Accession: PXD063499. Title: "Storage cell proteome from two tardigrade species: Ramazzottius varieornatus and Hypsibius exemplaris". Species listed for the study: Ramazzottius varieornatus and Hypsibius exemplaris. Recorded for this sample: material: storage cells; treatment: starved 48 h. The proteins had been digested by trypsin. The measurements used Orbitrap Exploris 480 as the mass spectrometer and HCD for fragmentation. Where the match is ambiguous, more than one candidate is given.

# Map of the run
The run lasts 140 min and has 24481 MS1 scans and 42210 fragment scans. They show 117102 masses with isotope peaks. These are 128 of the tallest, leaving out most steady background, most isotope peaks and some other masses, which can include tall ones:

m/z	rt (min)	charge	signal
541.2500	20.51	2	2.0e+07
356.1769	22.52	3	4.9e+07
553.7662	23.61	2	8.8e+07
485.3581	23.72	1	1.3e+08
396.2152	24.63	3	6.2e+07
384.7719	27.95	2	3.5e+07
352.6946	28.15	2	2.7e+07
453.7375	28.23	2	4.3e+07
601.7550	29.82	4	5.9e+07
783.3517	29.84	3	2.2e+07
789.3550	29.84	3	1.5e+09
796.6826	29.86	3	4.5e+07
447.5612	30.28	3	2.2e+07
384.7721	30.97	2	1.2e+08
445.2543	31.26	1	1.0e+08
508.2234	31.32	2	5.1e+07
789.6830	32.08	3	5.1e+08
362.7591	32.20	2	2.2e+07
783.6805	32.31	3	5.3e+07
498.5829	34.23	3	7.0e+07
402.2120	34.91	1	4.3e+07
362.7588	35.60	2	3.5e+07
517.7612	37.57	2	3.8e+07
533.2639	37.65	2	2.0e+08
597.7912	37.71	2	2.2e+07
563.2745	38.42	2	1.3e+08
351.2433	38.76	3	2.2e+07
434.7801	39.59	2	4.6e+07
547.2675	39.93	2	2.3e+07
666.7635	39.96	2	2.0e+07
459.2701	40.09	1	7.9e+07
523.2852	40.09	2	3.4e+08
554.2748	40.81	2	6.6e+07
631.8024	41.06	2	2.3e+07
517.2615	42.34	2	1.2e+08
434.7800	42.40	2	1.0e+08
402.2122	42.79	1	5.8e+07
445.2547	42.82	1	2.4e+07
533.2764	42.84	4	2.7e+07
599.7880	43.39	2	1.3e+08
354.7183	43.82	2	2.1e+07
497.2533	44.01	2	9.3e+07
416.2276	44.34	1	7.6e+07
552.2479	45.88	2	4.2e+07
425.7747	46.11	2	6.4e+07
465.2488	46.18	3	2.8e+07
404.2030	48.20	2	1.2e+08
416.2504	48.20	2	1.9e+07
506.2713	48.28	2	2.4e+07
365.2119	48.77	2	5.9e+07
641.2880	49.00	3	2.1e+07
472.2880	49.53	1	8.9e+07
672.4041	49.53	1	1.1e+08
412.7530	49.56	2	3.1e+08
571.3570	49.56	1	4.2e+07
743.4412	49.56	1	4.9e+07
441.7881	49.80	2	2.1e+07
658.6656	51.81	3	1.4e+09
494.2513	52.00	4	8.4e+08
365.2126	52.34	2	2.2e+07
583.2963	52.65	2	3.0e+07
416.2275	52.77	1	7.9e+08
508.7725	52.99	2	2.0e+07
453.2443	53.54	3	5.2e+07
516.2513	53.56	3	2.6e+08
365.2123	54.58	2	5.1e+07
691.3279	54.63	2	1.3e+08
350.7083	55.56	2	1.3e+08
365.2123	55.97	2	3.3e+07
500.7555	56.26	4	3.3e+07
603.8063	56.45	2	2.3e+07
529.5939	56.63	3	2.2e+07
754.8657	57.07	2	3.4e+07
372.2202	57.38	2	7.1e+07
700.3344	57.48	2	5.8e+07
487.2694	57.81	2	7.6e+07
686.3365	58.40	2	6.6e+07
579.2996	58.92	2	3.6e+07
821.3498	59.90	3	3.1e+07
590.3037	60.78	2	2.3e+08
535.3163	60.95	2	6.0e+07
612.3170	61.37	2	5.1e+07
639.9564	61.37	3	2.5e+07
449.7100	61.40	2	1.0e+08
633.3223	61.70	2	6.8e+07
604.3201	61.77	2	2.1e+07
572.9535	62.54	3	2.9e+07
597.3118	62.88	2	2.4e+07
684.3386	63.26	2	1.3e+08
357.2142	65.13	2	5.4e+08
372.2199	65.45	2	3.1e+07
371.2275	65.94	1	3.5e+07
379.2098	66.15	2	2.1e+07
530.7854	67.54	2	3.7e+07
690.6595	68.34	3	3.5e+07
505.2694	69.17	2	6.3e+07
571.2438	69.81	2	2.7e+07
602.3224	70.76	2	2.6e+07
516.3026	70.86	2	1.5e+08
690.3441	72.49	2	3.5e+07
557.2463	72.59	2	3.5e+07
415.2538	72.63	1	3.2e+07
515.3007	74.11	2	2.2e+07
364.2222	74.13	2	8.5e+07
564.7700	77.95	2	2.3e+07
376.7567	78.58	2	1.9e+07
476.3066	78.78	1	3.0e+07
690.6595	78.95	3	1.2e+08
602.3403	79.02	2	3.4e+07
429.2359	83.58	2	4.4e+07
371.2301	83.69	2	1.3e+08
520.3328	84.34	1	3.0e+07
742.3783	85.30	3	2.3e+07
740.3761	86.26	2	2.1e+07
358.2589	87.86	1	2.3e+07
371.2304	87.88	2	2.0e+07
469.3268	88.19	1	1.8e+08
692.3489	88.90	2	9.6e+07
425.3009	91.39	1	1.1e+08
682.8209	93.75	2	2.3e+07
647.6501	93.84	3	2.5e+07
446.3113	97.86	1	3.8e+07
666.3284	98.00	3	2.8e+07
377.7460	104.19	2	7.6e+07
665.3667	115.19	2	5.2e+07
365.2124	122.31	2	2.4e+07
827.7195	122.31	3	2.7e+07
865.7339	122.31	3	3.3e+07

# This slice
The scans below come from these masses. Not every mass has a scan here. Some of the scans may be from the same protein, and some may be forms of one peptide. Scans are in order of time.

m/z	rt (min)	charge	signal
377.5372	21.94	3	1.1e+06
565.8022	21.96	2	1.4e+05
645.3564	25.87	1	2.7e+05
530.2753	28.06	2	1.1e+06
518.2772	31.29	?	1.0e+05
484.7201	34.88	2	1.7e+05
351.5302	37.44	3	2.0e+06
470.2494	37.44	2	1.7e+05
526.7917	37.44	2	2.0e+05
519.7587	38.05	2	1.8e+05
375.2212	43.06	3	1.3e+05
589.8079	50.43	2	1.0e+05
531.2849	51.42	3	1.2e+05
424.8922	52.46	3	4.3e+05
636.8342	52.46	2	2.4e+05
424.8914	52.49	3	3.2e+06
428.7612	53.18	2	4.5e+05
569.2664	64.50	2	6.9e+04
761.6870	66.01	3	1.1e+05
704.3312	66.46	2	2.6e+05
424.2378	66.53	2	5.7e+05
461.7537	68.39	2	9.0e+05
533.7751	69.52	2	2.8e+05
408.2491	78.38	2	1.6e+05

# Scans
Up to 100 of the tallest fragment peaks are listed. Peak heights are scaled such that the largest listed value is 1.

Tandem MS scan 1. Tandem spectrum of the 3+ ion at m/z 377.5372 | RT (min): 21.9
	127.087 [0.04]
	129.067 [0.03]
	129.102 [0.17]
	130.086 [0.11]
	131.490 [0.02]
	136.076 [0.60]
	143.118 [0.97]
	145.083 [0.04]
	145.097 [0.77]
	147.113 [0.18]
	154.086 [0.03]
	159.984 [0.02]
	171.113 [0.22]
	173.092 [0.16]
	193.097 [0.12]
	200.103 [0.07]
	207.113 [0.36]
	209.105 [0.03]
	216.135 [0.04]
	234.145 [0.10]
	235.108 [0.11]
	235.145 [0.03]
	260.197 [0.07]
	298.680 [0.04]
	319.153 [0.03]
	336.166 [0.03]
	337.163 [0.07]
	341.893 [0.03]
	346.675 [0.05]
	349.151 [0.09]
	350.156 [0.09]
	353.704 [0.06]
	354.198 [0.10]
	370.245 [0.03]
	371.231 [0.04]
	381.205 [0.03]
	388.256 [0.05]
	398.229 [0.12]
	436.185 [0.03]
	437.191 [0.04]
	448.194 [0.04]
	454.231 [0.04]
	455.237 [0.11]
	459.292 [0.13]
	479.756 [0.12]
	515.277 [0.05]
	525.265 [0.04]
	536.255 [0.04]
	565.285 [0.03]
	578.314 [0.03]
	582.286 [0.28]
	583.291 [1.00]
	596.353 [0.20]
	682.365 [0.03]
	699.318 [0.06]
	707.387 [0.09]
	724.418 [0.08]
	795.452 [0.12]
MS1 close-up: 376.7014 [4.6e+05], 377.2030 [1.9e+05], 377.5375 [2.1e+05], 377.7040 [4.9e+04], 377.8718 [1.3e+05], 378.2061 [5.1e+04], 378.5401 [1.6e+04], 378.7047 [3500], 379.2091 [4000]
Potential peptides:
1) TAYAQHAQIK (confidence 0.99)
From: Small ribosomal subunit protein eS1 (BV898_15791, A0A9X6NEK7)
Fragment assignments: y_1 at 147.113, y_2 at 260.197, y_3 at 388.256, y_4 at 459.292, y_5 at 596.353, y_5++ at 298.680, y_6 at 724.418, y_7 at 795.452, y_7++ at 398.229, y_8++ at 479.756, y_9++ at 515.277, b_2 at 173.092, y_1-H2O at 129.102, y_1-NH3 at 130.086, y_3-H2O at 370.245, y_3-NH3 at 371.231, y_6-NH3 at 707.387, y_6-NH3++ at 354.198, a_2 at 145.097, int. AQH at 337.163, Y immonium at 136.076

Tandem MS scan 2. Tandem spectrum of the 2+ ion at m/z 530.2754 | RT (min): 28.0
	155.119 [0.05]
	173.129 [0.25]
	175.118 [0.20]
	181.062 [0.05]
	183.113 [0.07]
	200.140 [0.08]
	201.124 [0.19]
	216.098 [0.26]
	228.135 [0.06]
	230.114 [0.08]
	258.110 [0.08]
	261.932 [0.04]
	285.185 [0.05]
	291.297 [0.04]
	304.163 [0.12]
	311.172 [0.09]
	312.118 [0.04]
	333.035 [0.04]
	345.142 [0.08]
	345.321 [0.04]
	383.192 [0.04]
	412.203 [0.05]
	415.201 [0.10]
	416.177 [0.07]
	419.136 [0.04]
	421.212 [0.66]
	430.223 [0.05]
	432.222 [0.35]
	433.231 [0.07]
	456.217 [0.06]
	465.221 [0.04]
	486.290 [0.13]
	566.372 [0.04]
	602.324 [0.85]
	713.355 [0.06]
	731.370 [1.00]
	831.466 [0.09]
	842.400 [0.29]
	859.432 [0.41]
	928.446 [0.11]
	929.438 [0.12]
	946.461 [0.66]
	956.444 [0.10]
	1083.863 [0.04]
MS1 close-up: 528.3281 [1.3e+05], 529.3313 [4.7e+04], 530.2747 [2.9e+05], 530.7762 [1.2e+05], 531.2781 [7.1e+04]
Potential peptides:
1) LSQEAVQER (confidence 0.99)
From: Acyl carrier protein (BV898_13943, A0A1W0W965)
Fragment assignments: y_1 at 175.118, y_2 at 304.163, y_3 at 432.222, y_5 at 602.324, y_6 at 731.370, y_7 at 859.432, y_8 at 946.461, b_2 at 201.124, y_6-H2O at 713.355, y_7-NH3 at 842.400, y_7-H2O++ at 421.212, y_8-H2O at 928.446, y_8-NH3 at 929.438, y_8-NH3++ at 465.221, b_2-H2O at 183.113, b_3-H2O at 311.172, a_2 at 173.129, int. VQ-CO at 200.140, int. SQ at 216.098, int. VQ at 228.135, int. QE-CO at 230.114, int. QE at 258.110, int. SQE at 345.142, int. SQEA at 416.177

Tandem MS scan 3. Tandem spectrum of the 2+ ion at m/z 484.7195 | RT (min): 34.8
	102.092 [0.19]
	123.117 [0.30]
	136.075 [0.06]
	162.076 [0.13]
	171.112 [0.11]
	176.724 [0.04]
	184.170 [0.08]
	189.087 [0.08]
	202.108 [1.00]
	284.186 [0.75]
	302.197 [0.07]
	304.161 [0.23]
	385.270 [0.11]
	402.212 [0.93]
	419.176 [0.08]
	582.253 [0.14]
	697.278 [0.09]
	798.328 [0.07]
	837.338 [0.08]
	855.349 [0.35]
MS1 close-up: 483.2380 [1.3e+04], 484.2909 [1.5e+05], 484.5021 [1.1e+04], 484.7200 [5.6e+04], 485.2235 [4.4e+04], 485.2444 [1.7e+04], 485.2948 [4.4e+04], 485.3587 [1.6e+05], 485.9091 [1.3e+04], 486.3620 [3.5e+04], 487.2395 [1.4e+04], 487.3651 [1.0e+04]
Potential peptides:
1) LGTDYDER (confidence 0.98)
From: Prohibitin (BV898_11869, A0A1W0WFA1)
Fragment assignments: y_2 at 304.161, y_4 at 582.253, y_5 at 697.278, y_6 at 798.328, y_7 at 855.349, b_2 at 171.112, y_7-H2O at 837.338, y_7-H2O++ at 419.176, Y immonium at 136.075

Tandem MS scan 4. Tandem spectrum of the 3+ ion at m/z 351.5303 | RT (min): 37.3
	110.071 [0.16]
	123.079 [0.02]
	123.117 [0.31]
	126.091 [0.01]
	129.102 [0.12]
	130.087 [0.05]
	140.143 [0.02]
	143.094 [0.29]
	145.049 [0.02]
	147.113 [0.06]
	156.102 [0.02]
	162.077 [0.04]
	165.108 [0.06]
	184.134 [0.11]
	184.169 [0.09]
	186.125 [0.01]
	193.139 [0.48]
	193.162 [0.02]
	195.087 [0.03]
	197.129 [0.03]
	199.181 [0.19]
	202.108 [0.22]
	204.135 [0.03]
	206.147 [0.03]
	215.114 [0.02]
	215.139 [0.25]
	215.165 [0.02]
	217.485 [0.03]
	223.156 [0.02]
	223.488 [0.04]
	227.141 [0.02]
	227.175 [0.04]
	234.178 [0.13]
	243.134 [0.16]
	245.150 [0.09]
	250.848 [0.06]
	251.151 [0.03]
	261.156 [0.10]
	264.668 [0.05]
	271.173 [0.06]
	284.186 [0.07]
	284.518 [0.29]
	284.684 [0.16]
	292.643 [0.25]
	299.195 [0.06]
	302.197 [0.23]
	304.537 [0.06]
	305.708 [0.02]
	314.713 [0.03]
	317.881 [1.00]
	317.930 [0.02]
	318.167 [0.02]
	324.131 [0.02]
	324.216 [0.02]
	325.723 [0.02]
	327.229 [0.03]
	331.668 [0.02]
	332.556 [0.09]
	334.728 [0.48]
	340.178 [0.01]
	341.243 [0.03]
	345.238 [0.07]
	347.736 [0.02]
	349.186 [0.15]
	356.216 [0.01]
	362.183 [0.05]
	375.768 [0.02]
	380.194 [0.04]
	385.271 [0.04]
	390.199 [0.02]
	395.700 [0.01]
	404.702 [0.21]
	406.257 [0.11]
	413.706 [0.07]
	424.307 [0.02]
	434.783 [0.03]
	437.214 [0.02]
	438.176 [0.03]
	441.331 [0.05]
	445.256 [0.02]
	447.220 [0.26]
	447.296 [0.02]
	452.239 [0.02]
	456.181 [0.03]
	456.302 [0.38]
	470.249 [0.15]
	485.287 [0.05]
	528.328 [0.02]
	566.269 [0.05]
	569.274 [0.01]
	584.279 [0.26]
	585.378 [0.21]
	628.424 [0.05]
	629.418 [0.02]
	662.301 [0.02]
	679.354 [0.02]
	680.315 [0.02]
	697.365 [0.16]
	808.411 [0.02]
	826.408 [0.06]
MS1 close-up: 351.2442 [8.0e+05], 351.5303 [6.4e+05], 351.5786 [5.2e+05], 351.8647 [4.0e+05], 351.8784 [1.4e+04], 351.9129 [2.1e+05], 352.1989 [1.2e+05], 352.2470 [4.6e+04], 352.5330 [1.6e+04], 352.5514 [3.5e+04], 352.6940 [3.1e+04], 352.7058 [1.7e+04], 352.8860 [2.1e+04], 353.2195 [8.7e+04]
Potential peptides:
1) LLELHGEGGK (confidence 0.99)
From: Small ribosomal subunit protein eS1 (BV898_15791, A0A9X6NEK7)
Fragment assignments: y_1 at 147.113, y_2 at 204.135, y_3 at 261.156, y_4 at 390.199, y_5 at 447.220, y_6 at 584.279, y_6++ at 292.643, y_7 at 697.365, y_7++ at 349.186, y_8 at 826.408, y_8++ at 413.706, y_9++ at 470.249, b_2 at 227.175, b_3 at 356.216, y_1-H2O at 129.102, y_1-NH3 at 130.087, y_2-H2O at 186.125, y_6-H2O at 566.269, y_7-H2O at 679.354, y_7-H2O++ at 340.178, y_8-H2O++ at 404.702, a_2 at 199.181, int. HGE at 324.131, int. ELH-H2O at 362.183, int. ELH at 380.194, int. ELHG at 437.214, H immonium at 110.071

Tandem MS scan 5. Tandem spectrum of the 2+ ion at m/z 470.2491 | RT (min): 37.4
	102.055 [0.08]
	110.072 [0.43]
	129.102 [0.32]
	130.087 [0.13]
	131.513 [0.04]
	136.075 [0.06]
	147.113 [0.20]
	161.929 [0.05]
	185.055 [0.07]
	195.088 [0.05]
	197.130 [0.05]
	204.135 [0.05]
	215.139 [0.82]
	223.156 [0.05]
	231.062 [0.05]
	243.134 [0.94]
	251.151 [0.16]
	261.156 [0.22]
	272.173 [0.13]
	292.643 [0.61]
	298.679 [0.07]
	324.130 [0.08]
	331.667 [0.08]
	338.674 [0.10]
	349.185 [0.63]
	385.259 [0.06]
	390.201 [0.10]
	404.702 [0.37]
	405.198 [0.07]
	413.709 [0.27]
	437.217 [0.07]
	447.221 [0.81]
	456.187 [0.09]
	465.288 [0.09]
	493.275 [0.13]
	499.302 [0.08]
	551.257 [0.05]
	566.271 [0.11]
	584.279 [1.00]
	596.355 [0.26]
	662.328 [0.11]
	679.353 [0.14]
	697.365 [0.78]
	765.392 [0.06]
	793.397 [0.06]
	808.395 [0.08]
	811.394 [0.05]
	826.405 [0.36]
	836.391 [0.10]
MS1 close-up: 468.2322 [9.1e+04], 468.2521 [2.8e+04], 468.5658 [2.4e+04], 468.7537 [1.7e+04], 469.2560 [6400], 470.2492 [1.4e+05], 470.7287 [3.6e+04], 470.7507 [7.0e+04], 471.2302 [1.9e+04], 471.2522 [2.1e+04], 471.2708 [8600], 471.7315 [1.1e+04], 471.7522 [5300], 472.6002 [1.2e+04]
Against scan 4, the neutral mass is about 113.09 Da lighter. The two peak together, so the shorter may have broken off the longer in the ion source. Shared peaks include that scan's y_4, y_5, y_6, y_6++, y_7, y_7++, y_8 and y_8++. Shifted by that mass: scan 4's b_3 to 243.134 (b_2 here).
Potential peptides:
1) LELHGEGGK (confidence 0.99)
From: Small ribosomal subunit protein eS1 (BV898_15791, A0A9X6NEK7)
Fragment assignments: y_1 at 147.113, y_2 at 204.135, y_3 at 261.156, y_4 at 390.201, y_5 at 447.221, y_6 at 584.279, y_6++ at 292.643, y_7 at 697.365, y_7++ at 349.185, y_8 at 826.405, y_8++ at 413.709, b_2 at 243.134, b_4 at 493.275, y_1-H2O at 129.102, y_1-NH3 at 130.087, y_6-H2O at 566.271, y_8-H2O at 808.395, y_8-H2O++ at 404.702, y_8-NH3++ at 405.198, a_2 at 215.139, int. HG at 195.088, int. LH-CO at 223.156, int. LH at 251.151, int. HGE at 324.130, int. ELHG at 437.217, E immonium at 102.055, H immonium at 110.072

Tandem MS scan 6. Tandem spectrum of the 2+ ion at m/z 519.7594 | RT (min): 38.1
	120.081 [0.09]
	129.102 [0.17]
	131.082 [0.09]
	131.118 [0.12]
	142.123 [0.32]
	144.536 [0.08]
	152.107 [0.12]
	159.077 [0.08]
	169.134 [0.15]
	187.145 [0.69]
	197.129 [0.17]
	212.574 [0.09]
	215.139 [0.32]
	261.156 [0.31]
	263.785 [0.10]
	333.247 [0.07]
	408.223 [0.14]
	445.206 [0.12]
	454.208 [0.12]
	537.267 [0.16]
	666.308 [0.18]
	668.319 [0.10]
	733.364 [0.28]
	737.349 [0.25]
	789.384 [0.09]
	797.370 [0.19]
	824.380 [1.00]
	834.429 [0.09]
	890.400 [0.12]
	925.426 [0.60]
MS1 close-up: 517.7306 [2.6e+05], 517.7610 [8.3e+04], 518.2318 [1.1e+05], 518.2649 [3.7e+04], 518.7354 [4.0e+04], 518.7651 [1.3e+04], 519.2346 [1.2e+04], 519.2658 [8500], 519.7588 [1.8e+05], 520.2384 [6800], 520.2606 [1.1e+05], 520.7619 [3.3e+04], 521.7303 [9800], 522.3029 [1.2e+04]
Potential peptides:
1) LTSAEEFNK (confidence 0.99)
From: MICOS complex subunit MIC19 (BV898_09926, A0A1W0WLC0)
Fragment assignments: y_2 at 261.156, y_3 at 408.223, y_4 at 537.267, y_5 at 666.308, y_6 at 737.349, y_7 at 824.380, y_8 at 925.426, b_2 at 215.139, y_1-H2O at 129.102, y_8-H2O++ at 454.208, b_2-H2O at 197.129, a_2 at 187.145, int. SA-CO at 131.082, int. SA at 159.077, F immonium at 120.081

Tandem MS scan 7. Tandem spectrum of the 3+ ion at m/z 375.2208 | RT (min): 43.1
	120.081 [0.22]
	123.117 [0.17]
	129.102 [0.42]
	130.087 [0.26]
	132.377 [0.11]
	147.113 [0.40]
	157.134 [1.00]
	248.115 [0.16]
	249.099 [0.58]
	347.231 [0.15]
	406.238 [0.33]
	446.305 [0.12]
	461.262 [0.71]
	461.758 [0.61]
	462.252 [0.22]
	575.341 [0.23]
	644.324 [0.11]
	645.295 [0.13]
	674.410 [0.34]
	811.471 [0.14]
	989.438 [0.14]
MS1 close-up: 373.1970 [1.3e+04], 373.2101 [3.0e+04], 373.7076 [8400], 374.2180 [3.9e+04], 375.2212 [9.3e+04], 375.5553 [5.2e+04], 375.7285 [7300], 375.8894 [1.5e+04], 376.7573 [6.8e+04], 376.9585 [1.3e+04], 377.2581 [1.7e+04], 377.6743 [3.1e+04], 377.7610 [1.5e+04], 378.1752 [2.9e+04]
Potential peptides:
1) AIQHVEVSLK (confidence 0.99)
From: RuvB-like helicase (RvY_04965-1, A0A1D1UWY9, Ramazzottius varieornatus)
Fragment assignments: y_1 at 147.113, y_3 at 347.231, y_5 at 575.341, y_6 at 674.410, y_7 at 811.471, y_7++ at 406.238, y_1-H2O at 129.102, y_1-NH3 at 130.087, y_8-H2O++ at 461.262, y_8-NH3++ at 461.758, a_2 at 157.134

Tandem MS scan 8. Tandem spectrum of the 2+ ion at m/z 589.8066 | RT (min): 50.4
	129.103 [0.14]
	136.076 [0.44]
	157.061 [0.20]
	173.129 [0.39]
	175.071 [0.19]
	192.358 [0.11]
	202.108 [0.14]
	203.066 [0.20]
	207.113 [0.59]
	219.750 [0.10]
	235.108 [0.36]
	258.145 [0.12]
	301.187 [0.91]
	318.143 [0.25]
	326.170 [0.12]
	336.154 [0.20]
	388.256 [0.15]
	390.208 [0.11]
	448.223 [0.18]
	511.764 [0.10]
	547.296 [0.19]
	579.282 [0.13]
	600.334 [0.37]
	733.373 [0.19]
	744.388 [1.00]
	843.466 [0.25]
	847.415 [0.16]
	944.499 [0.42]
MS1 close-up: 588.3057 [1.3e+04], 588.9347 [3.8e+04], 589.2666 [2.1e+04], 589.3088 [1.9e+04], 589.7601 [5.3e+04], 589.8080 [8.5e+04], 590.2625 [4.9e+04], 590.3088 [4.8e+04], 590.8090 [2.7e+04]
Potential peptides:
1) AYTVGSPDLQK (confidence 0.99)
From: MICOS complex subunit MIC19 (BV898_09926, A0A1W0WLC0)
Fragment assignments: y_3 at 388.256, y_5 at 600.334, y_7 at 744.388, y_8 at 843.466, y_9 at 944.499, b_2 at 235.108, b_3 at 336.154, b_6 at 579.282, y_1-H2O at 129.103, y_2-NH3 at 258.145, b_3-H2O at 318.143, a_2 at 207.113, int. PDL at 326.170, Y immonium at 136.076

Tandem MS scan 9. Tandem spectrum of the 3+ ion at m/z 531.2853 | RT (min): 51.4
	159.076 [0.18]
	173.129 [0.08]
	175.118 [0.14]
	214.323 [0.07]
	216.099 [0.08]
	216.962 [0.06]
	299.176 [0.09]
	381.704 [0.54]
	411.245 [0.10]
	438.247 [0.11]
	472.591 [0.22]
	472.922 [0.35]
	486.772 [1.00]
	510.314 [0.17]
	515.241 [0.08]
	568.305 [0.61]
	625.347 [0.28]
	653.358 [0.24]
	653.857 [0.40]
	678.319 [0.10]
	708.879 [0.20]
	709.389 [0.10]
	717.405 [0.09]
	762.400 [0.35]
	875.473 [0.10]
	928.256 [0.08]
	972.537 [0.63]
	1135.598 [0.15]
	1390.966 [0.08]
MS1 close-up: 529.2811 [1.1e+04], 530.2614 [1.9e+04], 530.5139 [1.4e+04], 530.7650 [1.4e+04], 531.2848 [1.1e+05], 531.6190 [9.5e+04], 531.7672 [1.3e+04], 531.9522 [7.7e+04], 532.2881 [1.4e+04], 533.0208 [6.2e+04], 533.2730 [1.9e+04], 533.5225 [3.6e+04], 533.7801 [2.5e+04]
Potential peptides:
1) ASQGIYPLHDVHVR (confidence 0.99)
From: Small ribosomal subunit protein eS1 (BV898_15791, A0A9X6NEK7)
Fragment assignments: y_1 at 175.118, y_3 at 411.245, y_4 at 510.314, y_5 at 625.347, y_6 at 762.400, y_6++ at 381.704, y_7 at 875.473, y_7++ at 438.247, y_8 at 972.537, y_8++ at 486.772, y_9 at 1135.598, y_9++ at 568.305, y_11++ at 653.358, b_2 at 159.076, y_12-NH3++ at 708.879, int. SQ at 216.099

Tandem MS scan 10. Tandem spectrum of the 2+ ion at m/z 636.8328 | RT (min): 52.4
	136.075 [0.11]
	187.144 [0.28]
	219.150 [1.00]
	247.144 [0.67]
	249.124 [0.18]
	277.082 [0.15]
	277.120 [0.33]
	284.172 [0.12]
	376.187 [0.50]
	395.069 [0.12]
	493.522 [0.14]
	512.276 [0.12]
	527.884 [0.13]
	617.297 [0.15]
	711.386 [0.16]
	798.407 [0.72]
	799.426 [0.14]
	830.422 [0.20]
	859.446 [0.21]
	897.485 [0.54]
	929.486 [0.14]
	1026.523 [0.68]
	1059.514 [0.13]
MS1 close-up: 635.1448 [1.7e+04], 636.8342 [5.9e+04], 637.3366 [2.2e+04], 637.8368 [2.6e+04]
Potential peptides:
1) VFEVSQADLHK (confidence 0.99)
From: Small ribosomal subunit protein eS1 (BV898_15791, A0A9X6NEK7)
Fragment assignments: y_2 at 284.172, y_4 at 512.276, y_6 at 711.386, y_7 at 798.407, y_8 at 897.485, y_9 at 1026.523, b_2 at 247.144, b_3 at 376.187, a_2 at 219.150, int. FE-CO at 249.124, int. FE at 277.120

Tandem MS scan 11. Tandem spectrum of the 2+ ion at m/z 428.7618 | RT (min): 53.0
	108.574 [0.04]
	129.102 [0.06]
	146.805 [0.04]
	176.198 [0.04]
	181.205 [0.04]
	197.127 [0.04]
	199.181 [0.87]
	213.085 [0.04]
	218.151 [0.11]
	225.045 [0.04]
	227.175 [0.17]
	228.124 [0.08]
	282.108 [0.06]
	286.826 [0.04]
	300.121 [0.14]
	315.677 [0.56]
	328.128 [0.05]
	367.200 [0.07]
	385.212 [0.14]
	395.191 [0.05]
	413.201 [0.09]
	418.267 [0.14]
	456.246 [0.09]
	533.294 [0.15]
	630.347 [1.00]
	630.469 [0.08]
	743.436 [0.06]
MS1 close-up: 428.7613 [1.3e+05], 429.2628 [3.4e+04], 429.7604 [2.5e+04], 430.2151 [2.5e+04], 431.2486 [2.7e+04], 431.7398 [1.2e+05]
Potential peptides:
1) LLPDSIAK (confidence 0.98)
From: Small ribosomal subunit protein eS1 (BV898_15791, A0A9X6NEK7)
Fragment assignments: y_2 at 218.151, y_4 at 418.267, y_5 at 533.294, y_6 at 630.347, y_6++ at 315.677, y_7 at 743.436, b_2 at 227.175, y_1-H2O at 129.102, a_2 at 199.181, int. PD at 213.085, int. PDS-H2O at 282.108, int. PDS at 300.121, int. LPDS at 413.201

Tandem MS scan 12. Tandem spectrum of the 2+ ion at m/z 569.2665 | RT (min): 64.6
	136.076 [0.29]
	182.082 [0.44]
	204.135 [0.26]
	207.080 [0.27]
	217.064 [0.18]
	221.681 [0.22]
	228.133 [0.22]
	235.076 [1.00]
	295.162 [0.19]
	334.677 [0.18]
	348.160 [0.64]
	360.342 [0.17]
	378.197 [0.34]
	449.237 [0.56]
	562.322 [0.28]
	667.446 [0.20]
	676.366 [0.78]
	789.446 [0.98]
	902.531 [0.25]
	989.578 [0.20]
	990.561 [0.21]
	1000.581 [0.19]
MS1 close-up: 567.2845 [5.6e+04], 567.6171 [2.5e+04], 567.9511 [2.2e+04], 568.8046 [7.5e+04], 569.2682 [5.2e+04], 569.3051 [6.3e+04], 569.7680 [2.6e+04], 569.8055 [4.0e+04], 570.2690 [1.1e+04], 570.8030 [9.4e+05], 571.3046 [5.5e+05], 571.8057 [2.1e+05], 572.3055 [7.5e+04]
Potential peptides: none found
Several fragments fit a peptide of similar m/z: M(ox)SLLNIASSGK, 2+, precursor 568.80. Ions: y_2 at 204.135, b_2 at 235.076, b_3 at 348.160, y_4 at 378.197, y_5 at 449.237, y_6 at 562.322, y_7 at 676.366, y_8 at 789.446, y_9 at 902.531

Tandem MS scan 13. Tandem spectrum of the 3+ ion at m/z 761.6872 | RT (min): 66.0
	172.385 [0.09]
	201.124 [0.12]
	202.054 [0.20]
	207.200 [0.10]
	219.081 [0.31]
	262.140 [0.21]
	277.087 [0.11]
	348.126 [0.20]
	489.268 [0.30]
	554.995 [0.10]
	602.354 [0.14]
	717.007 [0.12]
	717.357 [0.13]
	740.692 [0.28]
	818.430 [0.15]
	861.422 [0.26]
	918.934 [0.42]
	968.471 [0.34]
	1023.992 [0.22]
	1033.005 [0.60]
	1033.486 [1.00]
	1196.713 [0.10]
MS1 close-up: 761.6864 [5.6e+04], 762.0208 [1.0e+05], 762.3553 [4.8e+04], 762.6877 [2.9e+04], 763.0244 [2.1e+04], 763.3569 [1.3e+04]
Potential peptides:
1) AM(ox)EVDERPTEQYTDIGGLDK (confidence 0.90)
From: AAA+ ATPase domain-containing protein (RvY_14715-1, A0A1D1VSE1, Ramazzottius varieornatus)
Fragment assignments: y_2 at 262.140, y_5 at 489.268, y_6 at 602.354, y_8 at 818.430, y_15++ at 861.422, y_16++ at 918.934, y_17++ at 968.471, y_18++ at 1033.005, b_2 at 219.081, b_3 at 348.126, y_18-H2O++ at 1023.992, int. M(ox)E at 277.087

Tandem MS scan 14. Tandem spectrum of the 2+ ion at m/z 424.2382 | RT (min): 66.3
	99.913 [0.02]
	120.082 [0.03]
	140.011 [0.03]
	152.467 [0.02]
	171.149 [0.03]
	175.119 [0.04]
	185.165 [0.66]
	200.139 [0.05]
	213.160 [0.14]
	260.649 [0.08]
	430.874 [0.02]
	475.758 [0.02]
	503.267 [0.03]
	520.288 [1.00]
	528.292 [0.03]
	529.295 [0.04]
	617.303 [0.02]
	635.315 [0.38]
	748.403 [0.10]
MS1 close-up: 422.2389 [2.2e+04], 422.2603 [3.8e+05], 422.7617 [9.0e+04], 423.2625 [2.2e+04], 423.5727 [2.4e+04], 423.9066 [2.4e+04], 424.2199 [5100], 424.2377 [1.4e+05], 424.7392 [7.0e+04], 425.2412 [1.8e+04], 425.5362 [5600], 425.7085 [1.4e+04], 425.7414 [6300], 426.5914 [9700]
Potential peptides:
1) VIDPFTR (confidence 0.95)
From: Small ribosomal subunit protein eS1 (BV898_15791, A0A9X6NEK7)
Fragment assignments: y_1 at 175.119, y_4 at 520.288, y_4++ at 260.649, y_5 at 635.315, y_6 at 748.403, b_2 at 213.160, y_4-NH3 at 503.267, y_5-H2O at 617.303, a_2 at 185.165, F immonium at 120.082

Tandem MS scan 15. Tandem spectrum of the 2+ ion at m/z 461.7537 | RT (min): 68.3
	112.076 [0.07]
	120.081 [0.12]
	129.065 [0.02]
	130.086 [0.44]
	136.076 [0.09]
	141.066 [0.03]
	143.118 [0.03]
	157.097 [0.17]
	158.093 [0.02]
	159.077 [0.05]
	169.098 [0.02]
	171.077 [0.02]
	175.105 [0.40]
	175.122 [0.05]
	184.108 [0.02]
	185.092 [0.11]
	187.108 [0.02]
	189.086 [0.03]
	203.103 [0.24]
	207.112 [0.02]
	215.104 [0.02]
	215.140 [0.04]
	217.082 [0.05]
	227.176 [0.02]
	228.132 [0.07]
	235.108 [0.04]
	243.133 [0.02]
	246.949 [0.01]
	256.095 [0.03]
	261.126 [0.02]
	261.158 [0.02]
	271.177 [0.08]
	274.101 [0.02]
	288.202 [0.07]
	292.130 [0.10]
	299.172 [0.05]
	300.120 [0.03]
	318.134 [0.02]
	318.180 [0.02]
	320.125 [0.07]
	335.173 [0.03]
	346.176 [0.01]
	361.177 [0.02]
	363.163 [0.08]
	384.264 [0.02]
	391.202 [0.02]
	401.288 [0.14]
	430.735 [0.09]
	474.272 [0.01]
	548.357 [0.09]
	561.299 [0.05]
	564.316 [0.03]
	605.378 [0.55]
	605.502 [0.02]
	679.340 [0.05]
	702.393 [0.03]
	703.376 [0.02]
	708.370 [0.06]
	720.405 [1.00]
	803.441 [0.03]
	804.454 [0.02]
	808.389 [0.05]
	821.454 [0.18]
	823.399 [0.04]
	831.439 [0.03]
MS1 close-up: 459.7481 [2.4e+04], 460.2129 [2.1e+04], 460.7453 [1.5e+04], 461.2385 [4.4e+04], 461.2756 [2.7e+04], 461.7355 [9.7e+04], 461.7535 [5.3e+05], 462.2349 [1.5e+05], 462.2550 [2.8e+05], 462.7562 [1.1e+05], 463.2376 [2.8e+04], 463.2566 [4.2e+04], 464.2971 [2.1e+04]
Potential peptides:
1) TTDGFLLR (confidence 0.99)
From: Small ribosomal subunit protein eS1 (BV898_15791, A0A9X6NEK7)
Fragment assignments: y_1 at 175.122, y_2 at 288.202, y_3 at 401.288, y_4 at 548.357, y_5 at 605.378, y_6 at 720.405, y_7 at 821.454, b_2 at 203.103, b_3 at 318.134, y_1-NH3 at 158.093, y_2-NH3 at 271.177, y_3-NH3 at 384.264, y_6-H2O at 702.393, y_6-NH3 at 703.376, y_7-H2O at 803.441, b_2-H2O at 185.092, b_3-H2O at 300.120, a_2 at 175.105, int. TD-CO at 189.086, int. TD at 217.082, int. LL at 227.176, int. FL at 261.158, int. GFL at 318.180, int. DGF at 320.125, F immonium at 120.081

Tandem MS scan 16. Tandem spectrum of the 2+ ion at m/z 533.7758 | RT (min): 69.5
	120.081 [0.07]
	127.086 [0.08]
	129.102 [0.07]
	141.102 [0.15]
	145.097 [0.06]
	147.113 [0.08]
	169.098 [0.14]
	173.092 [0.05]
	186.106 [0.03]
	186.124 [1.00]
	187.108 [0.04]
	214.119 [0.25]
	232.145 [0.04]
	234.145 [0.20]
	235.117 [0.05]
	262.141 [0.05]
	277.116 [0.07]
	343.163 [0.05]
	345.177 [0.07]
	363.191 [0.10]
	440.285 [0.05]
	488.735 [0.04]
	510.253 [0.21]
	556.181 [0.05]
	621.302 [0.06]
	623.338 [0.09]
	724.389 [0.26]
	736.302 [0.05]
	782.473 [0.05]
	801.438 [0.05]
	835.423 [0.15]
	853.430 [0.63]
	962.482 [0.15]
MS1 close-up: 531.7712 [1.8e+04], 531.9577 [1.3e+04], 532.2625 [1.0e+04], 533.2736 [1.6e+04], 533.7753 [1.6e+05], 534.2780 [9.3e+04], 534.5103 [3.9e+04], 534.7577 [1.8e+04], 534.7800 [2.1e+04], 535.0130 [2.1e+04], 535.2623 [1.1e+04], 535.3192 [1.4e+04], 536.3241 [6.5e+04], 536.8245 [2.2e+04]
Potential peptides:
1) NVETLFESK (confidence 0.99)
From: MICOS complex subunit MIC19 (BV898_09926, A0A1W0WLC0)
Fragment assignments: y_1 at 147.113, y_2 at 234.145, y_3 at 363.191, y_4 at 510.253, y_5 at 623.338, y_6 at 724.389, y_7 at 853.430, b_2 at 214.119, b_3 at 343.163, y_1-H2O at 129.102, y_3-H2O at 345.177, y_7-H2O at 835.423, a_2 at 186.124, int. FE at 277.116, F immonium at 120.081

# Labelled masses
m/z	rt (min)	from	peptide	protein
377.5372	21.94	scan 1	TAYAQHAQIK	Small ribosomal subunit protein eS1 (A0A9X6NEK7)
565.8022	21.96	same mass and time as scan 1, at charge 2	TAYAQHAQIK	Small ribosomal subunit protein eS1 (A0A9X6NEK7)
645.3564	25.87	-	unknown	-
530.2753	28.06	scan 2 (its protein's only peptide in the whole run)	LSQEAVQER	Acyl carrier protein (A0A1W0W965) (rests on one peptide)
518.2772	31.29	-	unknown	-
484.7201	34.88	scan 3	LGTDYDER	Prohibitin (A0A1W0WFA1)
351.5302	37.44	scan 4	LLELHGEGGK	Small ribosomal subunit protein eS1 (A0A9X6NEK7)
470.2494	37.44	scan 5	LELHGEGGK	Small ribosomal subunit protein eS1 (A0A9X6NEK7)
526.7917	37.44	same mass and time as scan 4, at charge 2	LLELHGEGGK	Small ribosomal subunit protein eS1 (A0A9X6NEK7)
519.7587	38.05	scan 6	LTSAEEFNK	MICOS complex subunit MIC19 (A0A1W0WLC0)
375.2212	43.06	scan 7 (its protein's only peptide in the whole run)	AIQHVEVSLK	RuvB-like helicase (A0A1D1UWY9) (rests on one peptide)
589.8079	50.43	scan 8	AYTVGSPDLQK	MICOS complex subunit MIC19 (A0A1W0WLC0)
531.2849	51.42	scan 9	ASQGIYPLHDVHVR	Small ribosomal subunit protein eS1 (A0A9X6NEK7)
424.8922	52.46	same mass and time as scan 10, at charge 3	VFEVSQADLHK	Small ribosomal subunit protein eS1 (A0A9X6NEK7)
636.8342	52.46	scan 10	VFEVSQADLHK	Small ribosomal subunit protein eS1 (A0A9X6NEK7)
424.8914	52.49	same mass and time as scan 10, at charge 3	VFEVSQADLHK	Small ribosomal subunit protein eS1 (A0A9X6NEK7)
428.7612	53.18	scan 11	LLPDSIAK	Small ribosomal subunit protein eS1 (A0A9X6NEK7)
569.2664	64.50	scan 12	unknown	-
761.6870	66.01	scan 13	AM(ox)EVDERPTEQYTDIGGLDK	AAA+ ATPase domain-containing protein (A0A1D1VSE1)
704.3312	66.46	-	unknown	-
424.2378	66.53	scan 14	VIDPFTR	Small ribosomal subunit protein eS1 (A0A9X6NEK7)
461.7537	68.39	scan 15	TTDGFLLR	Small ribosomal subunit protein eS1 (A0A9X6NEK7)
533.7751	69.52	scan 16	NVETLFESK	MICOS complex subunit MIC19 (A0A1W0WLC0)
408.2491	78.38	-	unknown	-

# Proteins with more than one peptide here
- Scans 1, 4, 5, 9, 10, 11, 14 and 15: 8 peptides of Small ribosomal subunit protein eS1 (BV898_15791, A0A9X6NEK7). These scans cover residues 21-27, 66-76, 129-136, 153-162, 188-195, 200-213 and 228-237 of its 265 residues.
- Scans 6, 8 and 16: 3 peptides of MICOS complex subunit MIC19 (BV898_09926, A0A1W0WLC0). These scans cover residues 122-130 and 134-153 of its 193 residues.